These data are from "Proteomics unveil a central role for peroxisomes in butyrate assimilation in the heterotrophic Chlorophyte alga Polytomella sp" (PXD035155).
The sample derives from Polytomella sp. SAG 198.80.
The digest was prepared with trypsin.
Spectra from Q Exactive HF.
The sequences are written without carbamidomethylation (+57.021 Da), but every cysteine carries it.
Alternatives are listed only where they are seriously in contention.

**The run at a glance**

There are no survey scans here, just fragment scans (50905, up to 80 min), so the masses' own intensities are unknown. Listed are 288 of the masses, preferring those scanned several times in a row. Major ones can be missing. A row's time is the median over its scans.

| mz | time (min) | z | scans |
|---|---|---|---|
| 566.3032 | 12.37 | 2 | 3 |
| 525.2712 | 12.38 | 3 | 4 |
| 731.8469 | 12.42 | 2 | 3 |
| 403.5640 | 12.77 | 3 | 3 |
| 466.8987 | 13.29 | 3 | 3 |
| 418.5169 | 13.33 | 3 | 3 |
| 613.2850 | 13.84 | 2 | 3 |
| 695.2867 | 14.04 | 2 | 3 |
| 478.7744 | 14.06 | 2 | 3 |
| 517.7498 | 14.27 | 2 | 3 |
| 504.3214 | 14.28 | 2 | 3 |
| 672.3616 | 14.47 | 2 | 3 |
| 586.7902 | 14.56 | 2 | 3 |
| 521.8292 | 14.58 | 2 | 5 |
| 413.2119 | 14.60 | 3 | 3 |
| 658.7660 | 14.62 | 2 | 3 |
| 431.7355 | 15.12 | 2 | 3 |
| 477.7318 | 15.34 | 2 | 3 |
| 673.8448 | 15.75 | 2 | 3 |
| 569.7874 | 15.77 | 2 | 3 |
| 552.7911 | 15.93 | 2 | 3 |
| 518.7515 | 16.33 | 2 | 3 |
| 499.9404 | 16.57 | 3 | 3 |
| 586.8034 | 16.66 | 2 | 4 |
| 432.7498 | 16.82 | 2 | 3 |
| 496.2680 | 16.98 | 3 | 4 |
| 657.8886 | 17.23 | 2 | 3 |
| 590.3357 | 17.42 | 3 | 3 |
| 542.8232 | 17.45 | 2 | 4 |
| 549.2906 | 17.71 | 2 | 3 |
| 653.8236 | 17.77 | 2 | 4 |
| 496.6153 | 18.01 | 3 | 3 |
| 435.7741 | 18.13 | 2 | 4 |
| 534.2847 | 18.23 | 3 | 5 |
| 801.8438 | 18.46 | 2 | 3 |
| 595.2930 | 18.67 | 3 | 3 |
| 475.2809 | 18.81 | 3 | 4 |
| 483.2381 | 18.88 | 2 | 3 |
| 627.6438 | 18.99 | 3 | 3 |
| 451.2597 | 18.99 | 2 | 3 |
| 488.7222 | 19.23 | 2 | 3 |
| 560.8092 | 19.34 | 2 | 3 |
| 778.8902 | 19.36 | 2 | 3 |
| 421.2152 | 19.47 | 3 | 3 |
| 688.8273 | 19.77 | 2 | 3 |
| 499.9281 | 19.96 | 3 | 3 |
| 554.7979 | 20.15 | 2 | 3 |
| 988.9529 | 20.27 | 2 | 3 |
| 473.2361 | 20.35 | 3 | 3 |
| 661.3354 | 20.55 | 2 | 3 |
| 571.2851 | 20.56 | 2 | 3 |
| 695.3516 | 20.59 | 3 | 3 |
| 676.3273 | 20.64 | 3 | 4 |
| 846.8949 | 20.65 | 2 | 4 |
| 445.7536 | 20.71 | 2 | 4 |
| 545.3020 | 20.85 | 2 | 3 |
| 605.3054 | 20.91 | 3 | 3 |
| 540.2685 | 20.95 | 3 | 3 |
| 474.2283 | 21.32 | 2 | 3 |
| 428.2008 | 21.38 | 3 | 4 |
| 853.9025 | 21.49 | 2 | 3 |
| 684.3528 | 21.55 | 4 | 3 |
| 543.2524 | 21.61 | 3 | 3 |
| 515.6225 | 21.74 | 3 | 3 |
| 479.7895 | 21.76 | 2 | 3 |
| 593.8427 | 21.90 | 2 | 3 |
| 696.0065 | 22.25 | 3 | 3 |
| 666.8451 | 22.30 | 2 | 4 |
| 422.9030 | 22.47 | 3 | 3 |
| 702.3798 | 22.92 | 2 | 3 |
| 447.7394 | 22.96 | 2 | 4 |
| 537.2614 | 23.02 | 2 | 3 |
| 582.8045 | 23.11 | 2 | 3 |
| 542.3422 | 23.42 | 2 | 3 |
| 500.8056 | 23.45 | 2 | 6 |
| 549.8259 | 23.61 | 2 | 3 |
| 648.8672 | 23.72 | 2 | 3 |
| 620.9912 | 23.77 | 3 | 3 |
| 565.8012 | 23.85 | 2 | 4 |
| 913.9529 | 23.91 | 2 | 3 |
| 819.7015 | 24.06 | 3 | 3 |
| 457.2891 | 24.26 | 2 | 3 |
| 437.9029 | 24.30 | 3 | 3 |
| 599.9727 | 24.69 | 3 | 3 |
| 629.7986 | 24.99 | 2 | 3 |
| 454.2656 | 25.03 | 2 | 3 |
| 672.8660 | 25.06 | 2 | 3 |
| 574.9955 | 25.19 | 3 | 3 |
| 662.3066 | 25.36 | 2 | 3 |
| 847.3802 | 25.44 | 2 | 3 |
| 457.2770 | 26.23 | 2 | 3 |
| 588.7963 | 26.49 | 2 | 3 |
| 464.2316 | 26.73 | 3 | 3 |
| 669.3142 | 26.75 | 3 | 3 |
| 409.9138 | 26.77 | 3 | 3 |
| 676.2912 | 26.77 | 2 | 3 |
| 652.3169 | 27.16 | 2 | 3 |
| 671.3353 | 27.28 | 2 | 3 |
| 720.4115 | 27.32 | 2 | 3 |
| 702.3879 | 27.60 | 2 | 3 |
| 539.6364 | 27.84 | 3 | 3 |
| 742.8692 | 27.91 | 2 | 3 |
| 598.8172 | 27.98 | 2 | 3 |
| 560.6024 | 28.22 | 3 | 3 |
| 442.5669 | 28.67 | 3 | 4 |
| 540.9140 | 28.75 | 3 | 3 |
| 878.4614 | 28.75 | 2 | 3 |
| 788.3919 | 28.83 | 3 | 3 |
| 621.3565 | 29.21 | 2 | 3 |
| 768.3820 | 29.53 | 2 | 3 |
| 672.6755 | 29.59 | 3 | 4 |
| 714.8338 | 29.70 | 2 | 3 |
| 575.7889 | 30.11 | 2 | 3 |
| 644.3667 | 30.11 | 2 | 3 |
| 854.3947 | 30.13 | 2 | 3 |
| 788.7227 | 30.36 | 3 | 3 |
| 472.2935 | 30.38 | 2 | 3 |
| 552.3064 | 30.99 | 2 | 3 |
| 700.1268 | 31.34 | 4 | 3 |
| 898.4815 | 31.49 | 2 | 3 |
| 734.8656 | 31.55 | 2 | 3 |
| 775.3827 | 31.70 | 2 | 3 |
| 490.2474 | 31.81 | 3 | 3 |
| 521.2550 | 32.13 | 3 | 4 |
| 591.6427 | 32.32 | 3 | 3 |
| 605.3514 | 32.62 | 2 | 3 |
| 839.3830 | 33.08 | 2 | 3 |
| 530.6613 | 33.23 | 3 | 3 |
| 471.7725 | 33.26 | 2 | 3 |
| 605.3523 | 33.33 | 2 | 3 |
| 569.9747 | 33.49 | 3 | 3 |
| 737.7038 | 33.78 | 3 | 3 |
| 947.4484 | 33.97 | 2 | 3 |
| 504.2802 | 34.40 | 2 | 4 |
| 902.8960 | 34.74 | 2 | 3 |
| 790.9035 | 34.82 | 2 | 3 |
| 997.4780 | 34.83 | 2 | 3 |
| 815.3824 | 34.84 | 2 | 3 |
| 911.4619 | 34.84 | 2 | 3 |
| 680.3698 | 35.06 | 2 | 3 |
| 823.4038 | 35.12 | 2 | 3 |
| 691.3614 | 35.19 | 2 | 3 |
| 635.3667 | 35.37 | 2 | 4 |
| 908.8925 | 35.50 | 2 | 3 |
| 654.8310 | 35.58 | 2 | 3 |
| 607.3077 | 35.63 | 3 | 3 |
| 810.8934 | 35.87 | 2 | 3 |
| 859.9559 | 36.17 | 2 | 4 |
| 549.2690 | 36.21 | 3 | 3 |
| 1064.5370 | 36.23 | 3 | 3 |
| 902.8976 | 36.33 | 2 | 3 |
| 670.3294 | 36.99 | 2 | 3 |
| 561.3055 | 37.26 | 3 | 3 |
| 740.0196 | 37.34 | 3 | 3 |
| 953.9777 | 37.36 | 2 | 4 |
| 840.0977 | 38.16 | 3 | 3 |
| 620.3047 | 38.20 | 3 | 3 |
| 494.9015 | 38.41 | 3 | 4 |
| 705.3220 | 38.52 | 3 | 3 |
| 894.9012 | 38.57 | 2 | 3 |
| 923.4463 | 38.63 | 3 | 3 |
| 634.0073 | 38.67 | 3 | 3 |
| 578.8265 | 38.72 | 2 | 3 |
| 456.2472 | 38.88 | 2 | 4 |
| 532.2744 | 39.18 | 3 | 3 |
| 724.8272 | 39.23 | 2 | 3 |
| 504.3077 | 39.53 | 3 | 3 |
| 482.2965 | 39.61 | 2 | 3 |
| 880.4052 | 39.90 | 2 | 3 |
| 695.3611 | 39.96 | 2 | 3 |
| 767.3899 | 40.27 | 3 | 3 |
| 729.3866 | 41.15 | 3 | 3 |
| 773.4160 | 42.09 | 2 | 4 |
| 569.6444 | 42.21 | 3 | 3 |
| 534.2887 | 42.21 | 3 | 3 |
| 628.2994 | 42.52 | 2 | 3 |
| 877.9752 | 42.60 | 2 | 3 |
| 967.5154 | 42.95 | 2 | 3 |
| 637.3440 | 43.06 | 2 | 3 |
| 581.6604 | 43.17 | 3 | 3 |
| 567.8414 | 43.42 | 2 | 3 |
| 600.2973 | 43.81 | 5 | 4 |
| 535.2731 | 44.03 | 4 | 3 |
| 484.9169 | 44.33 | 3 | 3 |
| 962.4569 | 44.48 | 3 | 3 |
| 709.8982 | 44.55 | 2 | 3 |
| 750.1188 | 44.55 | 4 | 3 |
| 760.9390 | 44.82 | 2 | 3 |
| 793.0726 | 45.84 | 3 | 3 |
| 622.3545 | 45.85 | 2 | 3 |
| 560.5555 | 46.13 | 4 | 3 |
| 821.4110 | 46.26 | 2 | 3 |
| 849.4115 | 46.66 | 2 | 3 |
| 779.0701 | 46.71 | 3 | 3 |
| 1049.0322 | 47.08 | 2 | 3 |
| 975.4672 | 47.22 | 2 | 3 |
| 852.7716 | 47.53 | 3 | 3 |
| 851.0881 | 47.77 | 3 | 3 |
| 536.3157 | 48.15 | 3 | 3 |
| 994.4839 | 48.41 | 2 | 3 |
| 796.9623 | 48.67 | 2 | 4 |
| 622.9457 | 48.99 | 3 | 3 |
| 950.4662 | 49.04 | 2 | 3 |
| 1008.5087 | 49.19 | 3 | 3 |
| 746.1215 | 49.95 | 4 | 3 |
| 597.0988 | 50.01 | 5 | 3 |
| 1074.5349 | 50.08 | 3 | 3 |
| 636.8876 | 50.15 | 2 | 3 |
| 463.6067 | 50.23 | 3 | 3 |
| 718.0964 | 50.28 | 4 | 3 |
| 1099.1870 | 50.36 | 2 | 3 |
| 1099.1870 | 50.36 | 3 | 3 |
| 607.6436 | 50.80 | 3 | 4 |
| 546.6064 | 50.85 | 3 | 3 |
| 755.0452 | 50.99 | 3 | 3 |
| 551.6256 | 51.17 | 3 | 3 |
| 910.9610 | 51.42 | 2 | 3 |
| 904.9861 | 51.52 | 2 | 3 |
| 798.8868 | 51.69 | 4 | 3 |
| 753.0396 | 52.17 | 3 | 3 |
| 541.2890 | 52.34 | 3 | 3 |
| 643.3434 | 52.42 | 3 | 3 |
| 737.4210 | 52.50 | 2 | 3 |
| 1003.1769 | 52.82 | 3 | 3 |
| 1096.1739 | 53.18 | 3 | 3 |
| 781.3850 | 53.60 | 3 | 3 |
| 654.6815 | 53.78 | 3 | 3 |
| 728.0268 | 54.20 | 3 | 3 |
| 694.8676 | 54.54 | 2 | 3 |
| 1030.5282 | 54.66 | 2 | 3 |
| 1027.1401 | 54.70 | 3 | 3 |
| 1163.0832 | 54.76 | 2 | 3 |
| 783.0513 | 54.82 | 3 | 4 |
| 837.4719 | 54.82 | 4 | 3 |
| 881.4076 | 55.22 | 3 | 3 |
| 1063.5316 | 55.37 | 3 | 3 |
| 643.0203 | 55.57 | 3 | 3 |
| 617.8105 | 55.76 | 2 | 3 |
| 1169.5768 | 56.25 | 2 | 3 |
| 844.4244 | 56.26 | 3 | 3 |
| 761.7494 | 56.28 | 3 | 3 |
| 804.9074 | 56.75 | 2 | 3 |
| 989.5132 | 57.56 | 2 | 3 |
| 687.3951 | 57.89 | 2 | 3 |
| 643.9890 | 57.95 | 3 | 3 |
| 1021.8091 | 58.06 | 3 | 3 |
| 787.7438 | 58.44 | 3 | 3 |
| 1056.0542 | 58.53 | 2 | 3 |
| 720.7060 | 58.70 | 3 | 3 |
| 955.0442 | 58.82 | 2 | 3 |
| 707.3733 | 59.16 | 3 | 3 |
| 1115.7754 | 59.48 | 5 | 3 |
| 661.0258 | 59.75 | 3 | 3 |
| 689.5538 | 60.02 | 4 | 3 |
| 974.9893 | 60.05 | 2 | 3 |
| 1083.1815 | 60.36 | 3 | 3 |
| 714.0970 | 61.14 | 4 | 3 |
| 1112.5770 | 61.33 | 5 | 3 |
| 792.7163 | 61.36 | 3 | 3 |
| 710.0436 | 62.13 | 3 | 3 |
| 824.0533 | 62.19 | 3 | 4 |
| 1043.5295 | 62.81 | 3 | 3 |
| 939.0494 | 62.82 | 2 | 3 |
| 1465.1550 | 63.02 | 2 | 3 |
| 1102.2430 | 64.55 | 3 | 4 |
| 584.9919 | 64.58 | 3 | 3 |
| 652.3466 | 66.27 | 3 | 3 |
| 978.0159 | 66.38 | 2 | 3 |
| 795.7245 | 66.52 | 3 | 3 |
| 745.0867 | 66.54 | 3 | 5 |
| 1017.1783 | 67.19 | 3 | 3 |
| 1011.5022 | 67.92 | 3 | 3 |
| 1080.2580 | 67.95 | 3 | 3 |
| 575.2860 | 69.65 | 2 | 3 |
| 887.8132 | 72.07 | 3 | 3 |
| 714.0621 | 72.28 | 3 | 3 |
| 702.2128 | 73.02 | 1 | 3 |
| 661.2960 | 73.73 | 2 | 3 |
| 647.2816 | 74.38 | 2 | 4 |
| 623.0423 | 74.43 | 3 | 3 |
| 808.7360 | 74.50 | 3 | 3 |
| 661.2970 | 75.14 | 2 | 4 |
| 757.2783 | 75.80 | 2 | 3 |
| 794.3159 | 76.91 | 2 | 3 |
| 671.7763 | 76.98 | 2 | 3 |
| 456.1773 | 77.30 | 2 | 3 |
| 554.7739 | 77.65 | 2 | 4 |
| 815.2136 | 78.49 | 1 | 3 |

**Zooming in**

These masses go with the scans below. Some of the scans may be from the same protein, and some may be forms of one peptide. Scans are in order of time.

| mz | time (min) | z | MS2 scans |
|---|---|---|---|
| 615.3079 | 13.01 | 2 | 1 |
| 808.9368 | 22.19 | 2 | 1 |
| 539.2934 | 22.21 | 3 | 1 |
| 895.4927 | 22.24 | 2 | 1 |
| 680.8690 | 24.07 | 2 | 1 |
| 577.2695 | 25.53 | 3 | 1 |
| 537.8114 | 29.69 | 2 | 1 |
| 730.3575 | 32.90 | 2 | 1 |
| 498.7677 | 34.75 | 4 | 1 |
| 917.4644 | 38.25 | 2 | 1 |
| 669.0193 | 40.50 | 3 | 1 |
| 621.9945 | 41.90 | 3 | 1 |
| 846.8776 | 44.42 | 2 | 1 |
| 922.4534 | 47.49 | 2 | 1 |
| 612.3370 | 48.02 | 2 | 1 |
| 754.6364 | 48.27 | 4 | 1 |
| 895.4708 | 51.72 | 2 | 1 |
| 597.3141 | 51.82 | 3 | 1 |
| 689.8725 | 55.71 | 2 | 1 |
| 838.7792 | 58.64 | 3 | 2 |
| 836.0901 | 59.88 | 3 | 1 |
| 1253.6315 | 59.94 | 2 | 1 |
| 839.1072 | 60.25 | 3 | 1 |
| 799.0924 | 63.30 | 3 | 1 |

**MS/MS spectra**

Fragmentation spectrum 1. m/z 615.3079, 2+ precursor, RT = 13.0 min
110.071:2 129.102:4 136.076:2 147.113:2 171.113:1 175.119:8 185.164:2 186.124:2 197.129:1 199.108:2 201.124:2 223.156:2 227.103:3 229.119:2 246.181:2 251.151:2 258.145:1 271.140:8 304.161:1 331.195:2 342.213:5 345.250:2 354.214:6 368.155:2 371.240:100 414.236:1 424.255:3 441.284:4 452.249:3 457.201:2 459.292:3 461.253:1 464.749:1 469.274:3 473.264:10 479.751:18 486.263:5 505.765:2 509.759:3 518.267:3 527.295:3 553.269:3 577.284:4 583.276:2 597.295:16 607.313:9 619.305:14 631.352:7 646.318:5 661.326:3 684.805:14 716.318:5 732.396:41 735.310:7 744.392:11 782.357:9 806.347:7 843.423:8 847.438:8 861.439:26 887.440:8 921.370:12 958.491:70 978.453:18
Proposed peptide: GDVPETLQNTR [0.99]
Fragment matches: {"y(1)": 175.119, "y(8)^2": 479.751, "y(4)": 518.267, "y(5)": 631.352, "y(6)": 732.396, "y(7)-H2O": 843.423, "y(7)": 861.439, "y(8)": 958.491}

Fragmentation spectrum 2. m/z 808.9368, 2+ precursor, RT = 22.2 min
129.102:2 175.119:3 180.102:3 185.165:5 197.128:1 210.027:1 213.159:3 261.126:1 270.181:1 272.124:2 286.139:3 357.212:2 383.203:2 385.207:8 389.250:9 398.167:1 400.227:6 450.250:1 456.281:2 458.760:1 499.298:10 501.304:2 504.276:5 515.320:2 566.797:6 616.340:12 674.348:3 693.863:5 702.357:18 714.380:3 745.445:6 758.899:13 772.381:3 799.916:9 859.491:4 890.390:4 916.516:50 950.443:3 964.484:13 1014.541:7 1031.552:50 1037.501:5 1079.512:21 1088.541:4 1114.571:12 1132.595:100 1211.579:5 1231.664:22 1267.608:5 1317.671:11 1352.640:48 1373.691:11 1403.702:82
Proposed peptide: VLGDVTDGNKLDTLR isolated at M+1 [0.99]
Fragment matches: {"y(1)": 175.119, "a(2)": 185.165, "b(2)": 213.159, "b(3)": 270.181, "internal GDV": 272.124, "internal LGD": 286.139, "a(4)": 357.212, "b(4)": 385.207, "y(3)": 389.250, "y(8)-NH3^2": 450.250, "y(8)^2": 458.760, "y(4)": 504.276, "y(10)^2": 566.797, "y(11)^2": 616.340, "y(13)^2": 702.357, "y(6)": 745.445, "y(14)^2": 758.899, "prec-NH3^2": 799.916, "y(7)": 859.491, "y(8)": 916.516, "y(9)": 1031.552, "y(10)-H2O": 1114.571, "y(10)": 1132.595, "y(11)": 1231.664, "y(13)": 1403.702}

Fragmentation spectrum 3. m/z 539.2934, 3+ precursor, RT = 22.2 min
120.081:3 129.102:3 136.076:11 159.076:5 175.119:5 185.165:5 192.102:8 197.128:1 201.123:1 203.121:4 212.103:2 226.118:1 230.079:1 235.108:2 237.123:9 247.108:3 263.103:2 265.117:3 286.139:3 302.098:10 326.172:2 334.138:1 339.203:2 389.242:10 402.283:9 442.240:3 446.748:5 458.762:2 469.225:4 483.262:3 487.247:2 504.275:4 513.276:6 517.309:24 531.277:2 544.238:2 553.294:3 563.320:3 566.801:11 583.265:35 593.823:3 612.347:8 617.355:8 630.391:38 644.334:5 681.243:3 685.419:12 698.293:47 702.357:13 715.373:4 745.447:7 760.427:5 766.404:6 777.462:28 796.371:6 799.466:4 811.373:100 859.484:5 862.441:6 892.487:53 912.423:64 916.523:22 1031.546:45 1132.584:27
Proposed peptide: VLGDVTDGNKLDTLR [0.99]
Fragment matches: {"y(1)": 175.119, "a(2)": 185.165, "internal LGD": 286.139, "y(8)^2": 458.762, "y(4)-NH3": 487.247, "y(4)": 504.275, "y(10)^2": 566.801, "y(5)": 617.355, "y(13)^2": 702.357, "y(6)": 745.447, "y(7)": 859.484, "y(8)": 916.523, "y(9)": 1031.546, "y(10)": 1132.584}
Apparently also in the isolation window: YTLDNYMR (2+, m/z 538.25): b(2) 265.117, y(4) 583.265, y(5) 698.293, y(6) 811.373, y(7) 912.423

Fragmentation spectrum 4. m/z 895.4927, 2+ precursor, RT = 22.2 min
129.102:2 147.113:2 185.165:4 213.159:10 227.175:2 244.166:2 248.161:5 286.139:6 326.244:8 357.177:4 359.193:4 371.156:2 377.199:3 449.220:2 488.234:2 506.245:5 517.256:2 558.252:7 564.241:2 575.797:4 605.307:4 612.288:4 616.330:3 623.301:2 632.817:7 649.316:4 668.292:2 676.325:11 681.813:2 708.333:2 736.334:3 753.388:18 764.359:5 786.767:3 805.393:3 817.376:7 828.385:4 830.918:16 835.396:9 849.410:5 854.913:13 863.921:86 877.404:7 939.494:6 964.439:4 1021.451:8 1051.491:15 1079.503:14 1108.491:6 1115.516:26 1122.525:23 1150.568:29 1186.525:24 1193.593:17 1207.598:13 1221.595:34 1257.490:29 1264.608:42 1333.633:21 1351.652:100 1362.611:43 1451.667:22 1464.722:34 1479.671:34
Proposed peptide: VIILSGGPNSVHVEGSPK [0.99]
Fragment matches: {"y(1)-H2O": 129.102, "y(1)": 147.113, "a(2)": 185.165, "b(2)": 213.159, "y(2)": 244.166, "internal VEG": 286.139, "b(3)": 326.244, "internal EGSP": 371.156, "y(5)": 517.256, "y(11)^2": 575.797, "y(6)": 616.330, "y(13)^2": 632.817, "y(14)^2": 676.325, "y(7)": 753.388, "y(9)": 939.494, "y(11)": 1150.568, "y(12)": 1207.598, "y(13)": 1264.608, "y(14)-H2O": 1333.633, "y(14)": 1351.652, "y(15)": 1464.722}

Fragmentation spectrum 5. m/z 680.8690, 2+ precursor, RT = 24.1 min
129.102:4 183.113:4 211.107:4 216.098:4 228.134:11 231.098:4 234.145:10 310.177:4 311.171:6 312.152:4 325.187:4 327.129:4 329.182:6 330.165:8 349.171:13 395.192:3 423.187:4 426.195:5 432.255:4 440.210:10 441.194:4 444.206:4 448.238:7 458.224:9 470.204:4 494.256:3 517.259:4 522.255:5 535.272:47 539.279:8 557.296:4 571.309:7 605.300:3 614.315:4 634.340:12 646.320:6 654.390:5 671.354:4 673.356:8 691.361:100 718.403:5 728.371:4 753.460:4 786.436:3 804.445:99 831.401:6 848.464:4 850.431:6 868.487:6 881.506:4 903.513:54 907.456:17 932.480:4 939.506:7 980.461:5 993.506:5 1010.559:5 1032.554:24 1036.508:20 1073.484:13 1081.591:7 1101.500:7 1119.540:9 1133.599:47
Proposed peptide: LNTEVIGVSVDSK [0.99]
Fragment matches: {"y(1)-H2O": 129.102, "b(2)-NH3": 211.107, "internal NT": 216.098, "b(2)": 228.134, "internal TE": 231.098, "y(2)": 234.145, "b(3)-H2O": 311.171, "b(3)-NH3": 312.152, "b(3)": 329.182, "internal TEV": 330.165, "y(3)": 349.171, "b(4)-H2O": 440.210, "b(4)-NH3": 441.194, "internal NTEV": 444.206, "y(4)": 448.238, "b(4)": 458.224, "y(5)-H2O": 517.259, "y(5)": 535.272, "b(5)-H2O": 539.279, "b(5)": 557.296, "y(6)": 634.340, "y(7)-H2O": 673.356, "y(7)": 691.361, "y(8)-H2O": 786.436, "y(8)": 804.445, "y(9)": 903.513, "y(10)": 1032.554, "y(11)": 1133.599}

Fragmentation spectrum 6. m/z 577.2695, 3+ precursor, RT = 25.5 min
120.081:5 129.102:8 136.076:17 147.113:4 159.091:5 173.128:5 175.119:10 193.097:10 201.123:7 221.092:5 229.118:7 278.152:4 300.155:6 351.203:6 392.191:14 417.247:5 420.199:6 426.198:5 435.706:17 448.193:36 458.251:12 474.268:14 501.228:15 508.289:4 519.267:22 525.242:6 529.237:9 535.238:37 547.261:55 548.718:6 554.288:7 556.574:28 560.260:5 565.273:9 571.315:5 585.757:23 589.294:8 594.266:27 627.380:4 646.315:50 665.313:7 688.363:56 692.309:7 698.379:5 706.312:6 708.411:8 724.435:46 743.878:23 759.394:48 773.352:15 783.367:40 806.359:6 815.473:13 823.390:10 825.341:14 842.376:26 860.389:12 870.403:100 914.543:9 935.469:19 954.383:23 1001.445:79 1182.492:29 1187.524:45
Proposed peptide: ESINVWMSHGDEAVR [0.99]
Fragment matches: {"immonium W": 159.091, "internal SI-CO": 173.128, "y(1)": 175.119, "internal SI": 201.123, "internal EAV": 300.155, "y(7)^2": 392.191, "b(4)-H2O": 426.198, "y(8)^2": 435.706, "y(4)": 474.268, "y(9)^2": 501.228, "y(10)-NH3^2": 585.757, "y(5)": 589.294, "y(10)^2": 594.266, "y(6)": 646.315, "y(12)-NH3^2": 692.309, "y(7)": 783.367, "b(7)": 860.389, "y(8)": 870.403, "y(9)": 1001.445, "y(10)": 1187.524}

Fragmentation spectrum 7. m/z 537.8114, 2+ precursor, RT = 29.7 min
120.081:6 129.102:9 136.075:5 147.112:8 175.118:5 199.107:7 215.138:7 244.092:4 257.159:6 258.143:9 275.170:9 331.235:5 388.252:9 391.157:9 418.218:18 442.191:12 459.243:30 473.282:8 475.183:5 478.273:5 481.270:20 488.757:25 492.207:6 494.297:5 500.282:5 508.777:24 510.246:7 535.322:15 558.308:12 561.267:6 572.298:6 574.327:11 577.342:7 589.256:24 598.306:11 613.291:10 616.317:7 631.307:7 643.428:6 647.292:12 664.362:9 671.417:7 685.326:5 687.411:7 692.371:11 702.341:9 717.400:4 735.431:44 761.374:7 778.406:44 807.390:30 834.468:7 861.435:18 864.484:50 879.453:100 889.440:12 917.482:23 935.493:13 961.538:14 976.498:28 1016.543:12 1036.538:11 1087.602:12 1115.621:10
Proposed peptide: LPEGFVTIAK [0.99]
Fragment matches: {"immonium F": 120.081, "y(1)-H2O": 129.102, "y(1)": 147.112, "y(3)": 331.235, "y(9)^2": 481.270, "y(7)": 735.431, "y(8)": 864.484, "y(9)": 961.538}

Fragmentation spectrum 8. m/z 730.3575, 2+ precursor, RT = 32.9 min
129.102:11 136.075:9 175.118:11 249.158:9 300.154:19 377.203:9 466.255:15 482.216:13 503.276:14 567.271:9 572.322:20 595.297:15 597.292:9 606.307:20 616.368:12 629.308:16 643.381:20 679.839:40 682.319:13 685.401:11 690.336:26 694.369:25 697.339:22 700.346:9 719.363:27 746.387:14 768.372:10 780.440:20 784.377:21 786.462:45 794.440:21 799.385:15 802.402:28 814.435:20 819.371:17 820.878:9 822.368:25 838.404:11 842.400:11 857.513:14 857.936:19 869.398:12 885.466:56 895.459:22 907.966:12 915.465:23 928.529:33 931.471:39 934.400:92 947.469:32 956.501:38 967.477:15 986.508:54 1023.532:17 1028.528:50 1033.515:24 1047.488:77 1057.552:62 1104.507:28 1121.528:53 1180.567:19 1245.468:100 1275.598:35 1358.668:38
Proposed peptide: AIDLIDEACANVR [0.90]
Fragment matches: {"y(1)": 175.118, "b(3)": 300.154, "y(6)": 690.336, "y(7)": 819.371, "y(8)": 934.400, "y(9)": 1047.488, "y(11)": 1275.598}

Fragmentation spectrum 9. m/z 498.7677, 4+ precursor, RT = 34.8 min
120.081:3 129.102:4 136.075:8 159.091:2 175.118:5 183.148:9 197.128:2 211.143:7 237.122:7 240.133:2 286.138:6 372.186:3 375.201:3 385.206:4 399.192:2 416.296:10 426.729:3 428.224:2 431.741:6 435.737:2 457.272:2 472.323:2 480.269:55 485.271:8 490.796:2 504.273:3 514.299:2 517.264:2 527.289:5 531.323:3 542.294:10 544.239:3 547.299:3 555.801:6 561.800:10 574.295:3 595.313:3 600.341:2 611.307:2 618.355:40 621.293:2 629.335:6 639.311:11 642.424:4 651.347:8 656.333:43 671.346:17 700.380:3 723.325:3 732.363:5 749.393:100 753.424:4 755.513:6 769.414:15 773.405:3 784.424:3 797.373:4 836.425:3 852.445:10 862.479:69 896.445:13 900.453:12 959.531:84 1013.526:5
Proposed peptide: KEGGLGNLTYPLMSDLKR [0.99]
Fragment matches: {"immonium Y": 136.075, "y(1)": 175.118, "internal PL-CO": 183.148, "internal PL": 211.143, "b(2)-H2O": 240.133, "b(4)": 372.186, "y(6)^2": 375.201, "y(3)": 416.296, "b(9)-H2O^2": 426.729, "y(7)^2": 431.741, "b(9)^2": 435.737, "a(5)": 457.272, "y(8)^2": 480.269, "b(5)": 485.271, "y(4)-NH3": 514.299, "b(10)^2": 517.264, "y(4)": 531.323, "b(6)": 542.294, "internal PLMSD": 544.239, "y(9)^2": 561.800, "y(5)-H2O": 600.341, "y(5)": 618.355, "b(7)-NH3": 639.311, "b(7)": 656.333, "y(6)-NH3": 732.363, "y(6)": 749.393, "b(8)": 769.414, "b(16)-H2O^2": 836.425, "y(7)": 862.479, "y(8)": 959.531}

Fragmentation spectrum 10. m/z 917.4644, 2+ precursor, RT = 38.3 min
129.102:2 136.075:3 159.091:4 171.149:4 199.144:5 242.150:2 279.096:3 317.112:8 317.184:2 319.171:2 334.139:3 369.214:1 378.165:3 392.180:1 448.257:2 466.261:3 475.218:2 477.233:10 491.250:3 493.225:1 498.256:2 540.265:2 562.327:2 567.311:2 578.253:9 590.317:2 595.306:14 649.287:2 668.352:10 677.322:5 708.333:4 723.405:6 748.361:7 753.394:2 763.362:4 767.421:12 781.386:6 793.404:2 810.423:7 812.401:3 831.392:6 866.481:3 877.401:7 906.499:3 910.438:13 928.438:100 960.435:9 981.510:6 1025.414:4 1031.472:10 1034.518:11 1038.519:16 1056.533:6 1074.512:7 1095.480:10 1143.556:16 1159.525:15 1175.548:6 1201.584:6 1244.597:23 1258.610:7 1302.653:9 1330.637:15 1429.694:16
Proposed peptide: VVYDITSKPPGTIEWE [0.99]
Fragment matches: {"immonium Y": 136.075, "immonium W": 159.091, "a(2)": 171.149, "b(2)": 199.144, "internal YD": 279.096, "y(2)": 334.139, "internal PGTI": 369.214, "internal VYD": 378.165, "internal YDI": 392.180, "internal PPGTI": 466.261, "b(4)": 477.233, "internal VYDI": 491.250, "internal YDIT": 493.225, "internal PGTIE": 498.256, "b(5)": 590.317, "internal PPGTIE": 595.306, "y(7)": 831.392, "b(8)": 906.499, "y(8)": 928.438, "y(9)-H2O": 1038.519, "y(9)": 1056.533, "y(10)": 1143.556}

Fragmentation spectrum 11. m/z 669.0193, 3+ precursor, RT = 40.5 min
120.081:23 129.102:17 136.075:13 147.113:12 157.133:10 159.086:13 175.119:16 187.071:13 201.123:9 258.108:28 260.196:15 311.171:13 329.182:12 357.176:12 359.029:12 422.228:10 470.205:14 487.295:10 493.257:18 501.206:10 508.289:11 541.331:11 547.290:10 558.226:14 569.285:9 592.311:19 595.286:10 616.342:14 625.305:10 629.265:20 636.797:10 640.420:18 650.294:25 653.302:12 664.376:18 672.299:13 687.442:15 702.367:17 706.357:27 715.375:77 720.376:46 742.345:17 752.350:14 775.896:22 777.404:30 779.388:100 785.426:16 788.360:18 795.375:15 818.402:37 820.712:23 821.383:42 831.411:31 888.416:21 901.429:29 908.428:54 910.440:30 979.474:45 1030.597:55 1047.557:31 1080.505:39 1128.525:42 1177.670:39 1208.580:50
Proposed peptide: ADAVVDQEFTEIKLADLK [0.90]
Fragment matches: {"immonium F": 120.081, "y(1)-H2O": 129.102, "y(1)": 147.113, "b(2)": 187.071, "b(3)": 258.108, "y(2)": 260.196, "a(4)": 329.182, "b(4)": 357.176, "y(5)-H2O": 541.331, "y(6)": 687.442}

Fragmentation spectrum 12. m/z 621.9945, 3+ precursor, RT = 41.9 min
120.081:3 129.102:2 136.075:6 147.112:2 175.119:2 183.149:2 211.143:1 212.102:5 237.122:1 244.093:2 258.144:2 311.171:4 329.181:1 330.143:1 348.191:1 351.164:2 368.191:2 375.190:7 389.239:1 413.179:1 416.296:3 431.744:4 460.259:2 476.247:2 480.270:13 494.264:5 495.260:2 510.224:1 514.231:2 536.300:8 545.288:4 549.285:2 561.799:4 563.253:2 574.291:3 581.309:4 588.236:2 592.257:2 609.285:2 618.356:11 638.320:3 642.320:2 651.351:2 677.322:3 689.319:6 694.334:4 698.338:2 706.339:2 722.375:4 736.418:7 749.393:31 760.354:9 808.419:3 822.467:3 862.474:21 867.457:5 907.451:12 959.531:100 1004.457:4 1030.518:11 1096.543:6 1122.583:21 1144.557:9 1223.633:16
Compared with scan 9, the neutral mass is about 128.08 Da lighter. The peaks in common include that scan's y(3), y(5), y(6), y(7), y(7)^2, y(8), y(8)^2 and y(9)^2.
Proposed peptide: EGGLGNLTYPLMSDLKR [0.99]
Fragment matches: {"immonium Y": 136.075, "y(1)": 175.119, "internal PL-CO": 183.149, "internal PL": 211.143, "b(3)": 244.093, "internal NLT-H2O": 311.171, "internal NLT": 329.181, "y(3)": 416.296, "y(7)^2": 431.744, "y(8)^2": 480.270, "b(6)-H2O": 510.224, "y(9)^2": 561.799, "y(5)": 618.356, "y(6)": 749.393, "y(7)": 862.474, "y(8)": 959.531, "y(9)": 1122.583, "y(10)": 1223.633}

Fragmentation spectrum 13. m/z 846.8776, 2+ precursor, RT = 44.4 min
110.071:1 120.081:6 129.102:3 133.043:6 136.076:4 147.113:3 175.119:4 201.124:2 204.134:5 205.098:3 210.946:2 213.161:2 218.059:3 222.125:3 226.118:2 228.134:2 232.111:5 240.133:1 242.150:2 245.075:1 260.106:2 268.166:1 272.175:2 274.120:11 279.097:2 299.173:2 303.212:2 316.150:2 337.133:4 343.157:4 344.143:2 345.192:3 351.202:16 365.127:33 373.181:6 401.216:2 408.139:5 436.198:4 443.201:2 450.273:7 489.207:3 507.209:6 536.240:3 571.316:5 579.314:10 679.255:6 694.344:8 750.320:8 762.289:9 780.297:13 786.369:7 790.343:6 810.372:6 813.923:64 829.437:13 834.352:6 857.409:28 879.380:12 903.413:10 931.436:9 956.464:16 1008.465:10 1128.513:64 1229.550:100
Proposed peptide: FGCVTGDVYDEVFGK [0.99]
Fragment matches: {"immonium F": 120.081, "y(1)-H2O": 129.102, "immonium C(cam)": 133.043, "immonium Y": 136.076, "y(1)": 147.113, "internal VT": 201.124, "y(2)": 204.134, "b(2)": 205.098, "internal GC": 218.059, "internal CV-CO": 232.111, "internal DE": 245.075, "internal CV": 260.106, "internal YD": 279.097, "a(3)": 337.133, "internal DEV": 344.143, "y(3)": 351.202, "b(3)": 365.127, "internal YDE": 408.139, "y(4)": 450.273, "internal VYDE": 507.209, "y(5)": 579.314, "y(6)": 694.344, "y(7)": 857.409, "y(8)": 956.464, "y(10)": 1128.513, "y(11)": 1229.550}

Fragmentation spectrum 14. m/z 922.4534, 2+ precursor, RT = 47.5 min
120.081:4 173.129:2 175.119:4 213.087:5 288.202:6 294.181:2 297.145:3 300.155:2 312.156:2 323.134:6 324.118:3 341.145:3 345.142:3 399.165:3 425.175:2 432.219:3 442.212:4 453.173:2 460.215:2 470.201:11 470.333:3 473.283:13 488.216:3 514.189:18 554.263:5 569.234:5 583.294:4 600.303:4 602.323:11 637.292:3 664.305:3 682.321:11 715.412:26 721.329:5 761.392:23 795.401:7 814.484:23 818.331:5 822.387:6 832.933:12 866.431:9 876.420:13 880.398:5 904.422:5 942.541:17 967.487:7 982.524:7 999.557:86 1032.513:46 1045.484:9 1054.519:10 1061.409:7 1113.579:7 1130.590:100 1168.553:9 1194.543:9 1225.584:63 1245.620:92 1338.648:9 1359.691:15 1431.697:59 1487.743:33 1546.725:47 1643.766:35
Proposed peptide: VTPDWDMGQVLEGQLR [0.99]
Fragment matches: {"a(2)": 173.129, "y(1)": 175.119, "internal PD": 213.087, "y(2)": 288.202, "internal LEG": 300.155, "internal PDW": 399.165, "y(4)": 473.283, "internal PDWD": 514.189, "y(5)": 602.323, "y(6)": 715.412, "y(7)": 814.484, "y(14)^2": 822.387, "y(8)": 942.541, "y(9)-NH3": 982.524, "y(9)": 999.557, "y(10)-NH3": 1113.579, "y(10)": 1130.590, "y(11)": 1245.620, "y(12)": 1431.697, "y(13)": 1546.725, "y(14)": 1643.766}

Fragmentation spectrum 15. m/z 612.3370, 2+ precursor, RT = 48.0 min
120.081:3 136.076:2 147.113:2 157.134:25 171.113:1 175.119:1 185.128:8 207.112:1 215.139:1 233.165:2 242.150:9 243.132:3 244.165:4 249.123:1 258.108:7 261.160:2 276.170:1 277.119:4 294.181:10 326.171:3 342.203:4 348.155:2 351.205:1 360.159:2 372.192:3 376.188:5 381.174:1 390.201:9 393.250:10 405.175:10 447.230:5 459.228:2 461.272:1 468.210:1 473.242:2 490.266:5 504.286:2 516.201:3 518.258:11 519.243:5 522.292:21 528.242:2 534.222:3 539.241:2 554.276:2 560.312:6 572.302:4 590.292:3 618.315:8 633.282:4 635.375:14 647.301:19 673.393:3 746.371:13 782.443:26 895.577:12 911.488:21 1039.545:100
Proposed peptide: AIGAEFIEVFK [0.99]
Fragment matches: {"immonium F": 120.081, "y(1)": 147.113, "a(2)": 157.134, "internal IG": 171.113, "b(2)": 185.128, "internal IE-CO": 215.139, "internal FI-CO": 233.165, "b(3)": 242.150, "internal IE": 243.132, "internal EF-CO": 249.123, "internal GAE": 258.108, "internal FI": 261.160, "y(2)-H2O": 276.170, "internal EF": 277.119, "y(2)": 294.181, "internal IEV": 342.203, "internal AEF": 348.155, "internal EFI-H2O": 372.192, "internal EVF": 376.188, "internal EFI": 390.201, "y(3)": 393.250, "internal GAEF": 405.175, "y(4)-H2O": 504.286, "internal EFIE": 519.243, "y(4)": 522.292, "y(5)": 635.375, "y(6)": 782.443, "y(7)": 911.488, "y(9)": 1039.545}

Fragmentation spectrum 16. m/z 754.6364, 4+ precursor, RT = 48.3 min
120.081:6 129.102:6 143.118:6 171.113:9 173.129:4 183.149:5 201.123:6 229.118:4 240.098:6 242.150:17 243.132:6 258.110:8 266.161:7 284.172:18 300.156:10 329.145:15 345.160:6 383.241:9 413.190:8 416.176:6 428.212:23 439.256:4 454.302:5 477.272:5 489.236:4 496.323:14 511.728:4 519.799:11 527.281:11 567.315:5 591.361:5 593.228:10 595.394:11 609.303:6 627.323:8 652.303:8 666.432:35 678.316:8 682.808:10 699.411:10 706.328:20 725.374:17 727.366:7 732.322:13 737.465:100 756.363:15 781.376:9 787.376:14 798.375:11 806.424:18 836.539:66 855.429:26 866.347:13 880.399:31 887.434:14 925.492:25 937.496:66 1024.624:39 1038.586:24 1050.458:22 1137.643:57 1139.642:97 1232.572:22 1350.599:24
Proposed peptide: VAEQVGPDDHAICALSGGVDSTVAAVLVHK [0.99]
Fragment matches: {"y(1)-H2O": 129.102, "a(2)": 143.118, "b(2)": 171.113, "internal LS-CO": 173.129, "internal LS": 201.123, "internal EQ-H2O": 240.098, "internal VAA": 242.150, "internal EQ": 258.110, "y(2)-H2O": 266.161, "y(2)": 284.172, "b(3)": 300.156, "internal AEQ": 329.145, "internal AIC": 345.160, "y(3)": 383.241, "b(4)": 428.212, "y(4)": 496.323, "b(5)": 527.281, "y(5)": 595.394, "y(6)": 666.432, "b(14)^2": 732.322, "y(7)": 737.465, "y(8)": 836.539, "b(18)-H2O^2": 880.399, "y(10)": 1024.624, "y(11)": 1139.642, "b(12)": 1232.572}

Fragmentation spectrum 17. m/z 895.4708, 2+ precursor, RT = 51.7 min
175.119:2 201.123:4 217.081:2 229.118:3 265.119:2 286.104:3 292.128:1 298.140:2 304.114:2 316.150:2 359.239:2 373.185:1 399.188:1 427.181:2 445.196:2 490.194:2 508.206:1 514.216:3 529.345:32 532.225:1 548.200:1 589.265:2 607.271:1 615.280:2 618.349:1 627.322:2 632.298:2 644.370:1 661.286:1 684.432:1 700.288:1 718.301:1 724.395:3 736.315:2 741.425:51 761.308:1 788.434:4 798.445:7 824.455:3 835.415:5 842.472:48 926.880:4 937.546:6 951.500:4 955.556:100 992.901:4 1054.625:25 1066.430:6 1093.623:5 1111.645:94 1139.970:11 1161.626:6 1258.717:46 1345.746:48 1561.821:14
Proposed peptide: DISESFGVLTPDGIALR [0.99]
Fragment matches: {"y(1)": 175.119, "a(2)": 201.123, "internal SE": 217.081, "b(2)": 229.118, "internal SES-H2O": 286.104, "internal SFG": 292.128, "b(3)-H2O": 298.140, "internal SES": 304.114, "b(3)": 316.150, "y(3)": 359.239, "b(4)-H2O": 427.181, "b(4)": 445.196, "b(5)-H2O": 514.216, "y(5)": 529.345, "b(5)": 532.225, "y(6)": 644.370, "b(6)-H2O": 661.286, "b(7)-H2O": 718.301, "y(7)-NH3": 724.395, "b(7)": 736.315, "y(7)": 741.425, "y(8)-H2O": 824.455, "y(8)": 842.472, "y(9)-H2O": 937.546, "y(9)": 955.556, "y(10)": 1054.625, "y(11)": 1111.645, "y(12)": 1258.717, "y(13)": 1345.746, "y(15)": 1561.821}

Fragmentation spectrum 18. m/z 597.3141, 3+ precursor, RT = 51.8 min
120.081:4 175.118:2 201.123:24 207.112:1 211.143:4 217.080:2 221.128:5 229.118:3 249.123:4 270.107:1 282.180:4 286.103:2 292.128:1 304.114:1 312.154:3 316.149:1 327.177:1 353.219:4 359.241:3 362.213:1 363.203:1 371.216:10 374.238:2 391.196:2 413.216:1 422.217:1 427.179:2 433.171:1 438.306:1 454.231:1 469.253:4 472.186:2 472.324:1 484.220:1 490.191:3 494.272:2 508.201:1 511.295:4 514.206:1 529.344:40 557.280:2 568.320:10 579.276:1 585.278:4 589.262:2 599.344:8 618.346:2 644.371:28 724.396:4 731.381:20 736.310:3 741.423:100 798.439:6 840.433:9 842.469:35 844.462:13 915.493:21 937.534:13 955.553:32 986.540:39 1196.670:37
Same neutral mass as scan 17, at another charge and at about the same time. Recurring here: scan 17's b(7), y(1), y(3), y(5), y(6), y(7), y(8) and y(9).
Proposed peptide: DISESFGVLTPDGIALR [0.99]
Fragment matches: {"immonium F": 120.081, "y(1)": 175.118, "a(2)": 201.123, "internal SE": 217.080, "b(2)": 229.118, "internal PDG": 270.107, "internal SES-H2O": 286.103, "internal SFG": 292.128, "internal SES": 304.114, "b(3)": 316.149, "y(3)": 359.241, "y(7)-H2O^2": 362.213, "y(7)^2": 371.216, "internal SFGV": 391.196, "b(4)-H2O": 427.179, "internal PDGIA": 454.231, "y(4)": 472.324, "y(5)": 529.344, "y(6)": 644.371, "y(7)-NH3": 724.396, "b(7)": 736.310, "y(7)": 741.423, "y(8)": 842.469, "y(9)-H2O": 937.534, "y(9)": 955.553}

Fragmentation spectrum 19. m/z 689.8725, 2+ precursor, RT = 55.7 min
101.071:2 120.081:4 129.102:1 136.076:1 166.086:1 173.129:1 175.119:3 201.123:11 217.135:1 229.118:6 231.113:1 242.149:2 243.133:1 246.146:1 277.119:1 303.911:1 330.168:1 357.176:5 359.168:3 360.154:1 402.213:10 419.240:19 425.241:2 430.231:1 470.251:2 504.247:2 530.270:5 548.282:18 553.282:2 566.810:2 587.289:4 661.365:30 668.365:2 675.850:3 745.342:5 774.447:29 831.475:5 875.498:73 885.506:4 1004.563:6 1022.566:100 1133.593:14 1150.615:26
Proposed peptide: DLQFTLIEPFR [0.99]
Fragment matches: {"immonium Q": 101.071, "immonium F": 120.081, "y(1)": 175.119, "a(2)": 201.123, "b(2)": 229.118, "internal LQ": 242.149, "internal IE": 243.133, "b(3)": 357.176, "y(3)-NH3": 402.213, "y(3)": 419.240, "b(4)": 504.247, "y(4)-H2O": 530.270, "y(4)": 548.282, "y(9)-H2O^2": 566.810, "b(5)-H2O": 587.289, "y(5)": 661.365, "y(6)": 774.447, "y(7)": 875.498, "y(8)-H2O": 1004.563, "y(8)": 1022.566, "y(9)-NH3": 1133.593, "y(9)": 1150.615}

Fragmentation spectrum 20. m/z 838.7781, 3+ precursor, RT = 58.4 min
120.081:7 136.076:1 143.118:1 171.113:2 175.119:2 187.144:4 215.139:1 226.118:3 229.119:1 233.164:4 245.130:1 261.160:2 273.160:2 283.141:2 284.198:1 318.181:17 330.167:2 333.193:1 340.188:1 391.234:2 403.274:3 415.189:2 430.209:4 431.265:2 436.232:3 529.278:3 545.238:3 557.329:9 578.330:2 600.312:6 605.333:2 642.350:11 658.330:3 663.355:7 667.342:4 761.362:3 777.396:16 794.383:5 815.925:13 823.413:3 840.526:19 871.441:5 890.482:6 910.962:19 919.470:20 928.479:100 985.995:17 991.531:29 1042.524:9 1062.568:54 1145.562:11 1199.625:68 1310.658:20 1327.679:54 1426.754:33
Proposed peptide: GLFIIDPQGFVQHATINNLGFGR [0.99]
Fragment matches: {"immonium F": 120.081, "a(2)": 143.118, "b(2)": 171.113, "y(1)": 175.119, "internal TI-CO": 187.144, "internal TI": 215.139, "internal PQ": 226.118, "internal ID": 229.119, "internal LF-CO": 233.164, "internal LF": 261.160, "internal PQG": 283.141, "b(3)": 318.181, "internal PQGF": 430.209, "b(4)": 431.265, "y(4)": 436.232, "internal PQGFV": 529.278, "y(11)^2": 600.312, "y(6)": 663.355, "y(7)": 777.396, "y(15)^2": 815.925, "y(16)-NH3^2": 871.441, "y(8)": 890.482, "y(17)-H2O^2": 919.470, "y(17)^2": 928.479, "y(18)^2": 985.995, "y(9)": 991.531, "y(10)": 1062.568, "y(11)": 1199.625, "y(12)-NH3": 1310.658, "y(12)": 1327.679, "y(13)": 1426.754}

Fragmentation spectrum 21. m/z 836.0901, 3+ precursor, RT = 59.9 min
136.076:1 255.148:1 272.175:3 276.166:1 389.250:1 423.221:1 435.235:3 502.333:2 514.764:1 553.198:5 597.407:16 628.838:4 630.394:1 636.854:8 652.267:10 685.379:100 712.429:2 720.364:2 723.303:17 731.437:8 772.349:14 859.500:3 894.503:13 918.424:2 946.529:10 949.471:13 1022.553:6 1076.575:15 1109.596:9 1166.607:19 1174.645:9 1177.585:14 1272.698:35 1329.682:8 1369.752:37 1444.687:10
Proposed peptide: [Acetyl]-SGDHNVALILDYGSQYTQLITR [0.99]
Fragment matches: {"immonium Y": 136.076, "y(2)": 276.166, "y(3)": 389.250, "y(4)": 502.333, "b(5)": 553.198, "y(5)": 630.394, "b(6)": 652.267, "b(7)": 723.303, "y(6)": 731.437, "y(7)": 894.503, "b(9)": 949.471, "y(8)": 1022.553, "y(9)": 1109.596, "y(10)": 1166.607, "b(11)": 1177.585, "y(11)": 1329.682, "y(12)": 1444.687}

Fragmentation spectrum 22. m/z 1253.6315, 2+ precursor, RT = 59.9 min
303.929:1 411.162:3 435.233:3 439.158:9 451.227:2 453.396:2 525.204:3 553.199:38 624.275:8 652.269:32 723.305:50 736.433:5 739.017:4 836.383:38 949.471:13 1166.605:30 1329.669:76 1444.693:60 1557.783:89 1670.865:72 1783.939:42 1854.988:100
Same neutral mass as scan 21, in a different charge state and at about the same time. Shared peaks include that scan's b(5), b(6), b(7), b(9), y(10), y(11) and y(12).
Proposed peptide: [Acetyl]-SGDHNVALILDYGSQYTQLITR [0.90]
Fragment matches: {"a(4)": 411.162, "b(4)": 439.158, "a(5)": 525.204, "b(5)": 553.199, "a(6)": 624.275, "b(6)": 652.269, "b(7)": 723.305, "b(8)": 836.383, "b(9)": 949.471, "y(10)": 1166.605, "y(11)": 1329.669, "y(12)": 1444.693, "y(13)": 1557.783, "y(14)": 1670.865, "y(15)": 1783.939, "y(16)": 1854.988}

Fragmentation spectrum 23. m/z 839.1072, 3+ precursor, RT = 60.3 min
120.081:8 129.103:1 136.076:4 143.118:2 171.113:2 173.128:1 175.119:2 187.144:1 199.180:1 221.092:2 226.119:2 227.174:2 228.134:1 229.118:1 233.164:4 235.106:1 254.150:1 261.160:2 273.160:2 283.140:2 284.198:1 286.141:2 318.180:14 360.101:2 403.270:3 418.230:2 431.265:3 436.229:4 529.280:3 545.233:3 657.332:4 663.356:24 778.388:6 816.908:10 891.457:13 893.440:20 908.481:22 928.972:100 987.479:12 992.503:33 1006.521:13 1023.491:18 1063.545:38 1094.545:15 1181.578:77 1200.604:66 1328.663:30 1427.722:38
Relative to scan 20, this peptide measures about 0.99 Da heavier. The peaks in common include scan 20's b(2), b(3), b(4), y(1), y(4) and y(6). Shifted by that mass: that scan's y(7) to 778.388, y(8) to 891.457, y(9) to 992.503, y(10) to 1063.545, y(11) to 1200.604.
Proposed peptide: GLFIIDPQGFVQHATIN[Deamidated]NLGFGR [0.98]
Fragment matches: {"immonium F": 120.081, "a(2)": 143.118, "b(2)": 171.113, "y(1)": 175.119, "internal II-CO": 199.180, "internal PQ": 226.119, "internal II": 227.174, "internal VQ": 228.134, "internal ID": 229.118, "internal LF-CO": 233.164, "internal LF": 261.160, "internal PQG": 283.140, "b(3)": 318.180, "a(4)": 403.270, "b(4)": 431.265, "y(4)": 436.229, "internal PQGFVQ": 657.332, "y(6)": 663.356, "y(7)": 778.388, "y(8)": 891.457, "y(17)^2": 928.972, "y(9)": 992.503, "y(10)": 1063.545, "y(11)": 1200.604, "y(12)": 1328.663, "y(13)": 1427.722}

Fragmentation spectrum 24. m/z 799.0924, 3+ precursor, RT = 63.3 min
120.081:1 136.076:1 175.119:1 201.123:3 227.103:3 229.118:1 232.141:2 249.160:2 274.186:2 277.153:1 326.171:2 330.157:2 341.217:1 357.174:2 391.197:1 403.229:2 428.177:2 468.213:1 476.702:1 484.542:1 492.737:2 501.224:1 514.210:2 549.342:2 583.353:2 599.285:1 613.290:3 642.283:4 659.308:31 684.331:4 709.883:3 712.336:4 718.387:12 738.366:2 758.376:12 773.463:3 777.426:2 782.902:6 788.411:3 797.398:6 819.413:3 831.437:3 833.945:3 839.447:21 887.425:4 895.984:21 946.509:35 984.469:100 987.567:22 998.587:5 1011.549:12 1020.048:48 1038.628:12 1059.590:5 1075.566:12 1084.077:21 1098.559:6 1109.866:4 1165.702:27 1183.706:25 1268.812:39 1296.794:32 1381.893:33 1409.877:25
Against scan 19, the neutral mass is about 1016.52 Da heavier. Recurring here: that scan's b(2), b(3) and y(1).
Proposed peptide: DLQFTLIEPFRELFKDEVR [0.99]
Fragment matches: {"immonium F": 120.081, "y(1)": 175.119, "a(2)": 201.123, "b(2)": 229.118, "y(2)": 274.186, "b(3)": 357.174, "internal FKD": 391.197, "y(3)": 403.229, "y(4)-NH3": 501.224, "y(11)-NH3^2": 709.883, "b(6)": 718.387, "y(12)^2": 782.902, "y(13)^2": 839.447, "y(14)^2": 895.984, "y(15)^2": 946.509, "y(16)-NH3^2": 1011.549, "y(16)^2": 1020.048, "y(17)-NH3^2": 1075.566, "y(17)^2": 1084.077}

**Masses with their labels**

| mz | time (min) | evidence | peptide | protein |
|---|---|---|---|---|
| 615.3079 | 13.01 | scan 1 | GDVPETLQNTR | Clp R domain-containing protein (A0A7S0V0Q9) |
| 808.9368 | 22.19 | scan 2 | VLGDVTDGNKLDTLR isolated at M+1 | GMP synthase [glutamine-hydrolyzing] (A0A7S0YS74) |
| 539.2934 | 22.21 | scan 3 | VLGDVTDGNKLDTLR | GMP synthase [glutamine-hydrolyzing] (A0A7S0YS74) |
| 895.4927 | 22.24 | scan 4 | VIILSGGPNSVHVEGSPK | GMP synthase [glutamine-hydrolyzing] (A0A7S0YS74) |
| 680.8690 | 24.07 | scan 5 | LNTEVIGVSVDSK | thioredoxin-dependent peroxiredoxin (A0A7S0UQA0) |
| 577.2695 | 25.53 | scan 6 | ESINVWMSHGDEAVR | GMP synthase [glutamine-hydrolyzing] (A0A7S0YS74) |
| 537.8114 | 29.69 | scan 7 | LPEGFVTIAK | GMP synthase [glutamine-hydrolyzing] (A0A7S0YS74) |
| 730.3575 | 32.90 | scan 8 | AIDLIDEACANVR | Clp R domain-containing protein (A0A7S0V0Q9) |
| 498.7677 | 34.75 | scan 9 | KEGGLGNLTYPLMSDLKR | thioredoxin-dependent peroxiredoxin (A0A7S0UQA0) |
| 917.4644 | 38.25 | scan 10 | VVYDITSKPPGTIEWE | GMP synthase [glutamine-hydrolyzing] (A0A7S0YS74) |
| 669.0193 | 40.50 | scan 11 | ADAVVDQEFTEIKLADLK | thioredoxin-dependent peroxiredoxin (A0A7S0UQA0) |
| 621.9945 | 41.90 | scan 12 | EGGLGNLTYPLMSDLKR | thioredoxin-dependent peroxiredoxin (A0A7S0UQA0) |
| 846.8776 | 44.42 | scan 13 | FGCVTGDVYDEVFGK | Uncharacterized protein (A0A7S0UW77) |
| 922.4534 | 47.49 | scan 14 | VTPDWDMGQVLEGQLR | GMP synthase [glutamine-hydrolyzing] (A0A7S0YS74) |
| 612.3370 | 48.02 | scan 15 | AIGAEFIEVFK | GMP synthase [glutamine-hydrolyzing] (A0A7S0YS74) |
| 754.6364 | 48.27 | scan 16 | VAEQVGPDDHAICALSGGVDSTVAAVLVHK | GMP synthase [glutamine-hydrolyzing] (A0A7S0YS74) |
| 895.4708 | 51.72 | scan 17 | DISESFGVLTPDGIALR | thioredoxin-dependent peroxiredoxin (A0A7S0UQA0) |
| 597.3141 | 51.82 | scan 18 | DISESFGVLTPDGIALR | thioredoxin-dependent peroxiredoxin (A0A7S0UQA0) |
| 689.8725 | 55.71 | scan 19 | DLQFTLIEPFR | GMP synthase [glutamine-hydrolyzing] (A0A7S0YS74) |
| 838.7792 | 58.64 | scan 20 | GLFIIDPQGFVQHATINNLGFGR | thioredoxin-dependent peroxiredoxin (A0A7S0UQA0) |
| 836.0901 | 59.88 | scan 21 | [Acetyl]-SGDHNVALILDYGSQYTQLITR | GMP synthase [glutamine-hydrolyzing] (A0A7S0YS74) |
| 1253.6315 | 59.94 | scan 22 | [Acetyl]-SGDHNVALILDYGSQYTQLITR | GMP synthase [glutamine-hydrolyzing] (A0A7S0YS74) |
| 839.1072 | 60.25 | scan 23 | GLFIIDPQGFVQHATIN[Deamidated]NLGFGR | thioredoxin-dependent peroxiredoxin (A0A7S0UQA0) |
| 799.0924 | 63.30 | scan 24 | DLQFTLIEPFRELFKDEVR | GMP synthase [glutamine-hydrolyzing] (A0A7S0YS74) |

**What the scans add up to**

- Scans 1 and 8: 2 peptides of Clp R domain-containing protein (PPAR00522_LOCUS7673, A0A7S0V0Q9, Polytomella parva). These scans cover residues 232-242 and 396-408 of its 644 residues.
- Scans 2, 3, 4, 6, 7, 10, 14, 15, 16, 19, 21, 22 and 24: 11 peptides of GMP synthase [glutamine-hydrolyzing] (PPAR00522_LOCUS17703, A0A7S0YS74, Polytomella parva). These scans cover residues 2-23, 51-68, 132-156, 201-216, 218-247, 308-318, 373-391, 418-432 and 517-532 of its 532 residues.
- Scans 5, 9, 11, 12, 17, 18, 20 and 23: 6 peptides of thioredoxin-dependent peroxiredoxin (PPAR00522_LOCUS1529, A0A7S0UQA0, Polytomella parva). These scans cover residues 63-80, 114-126 and 138-195 of its 243 residues.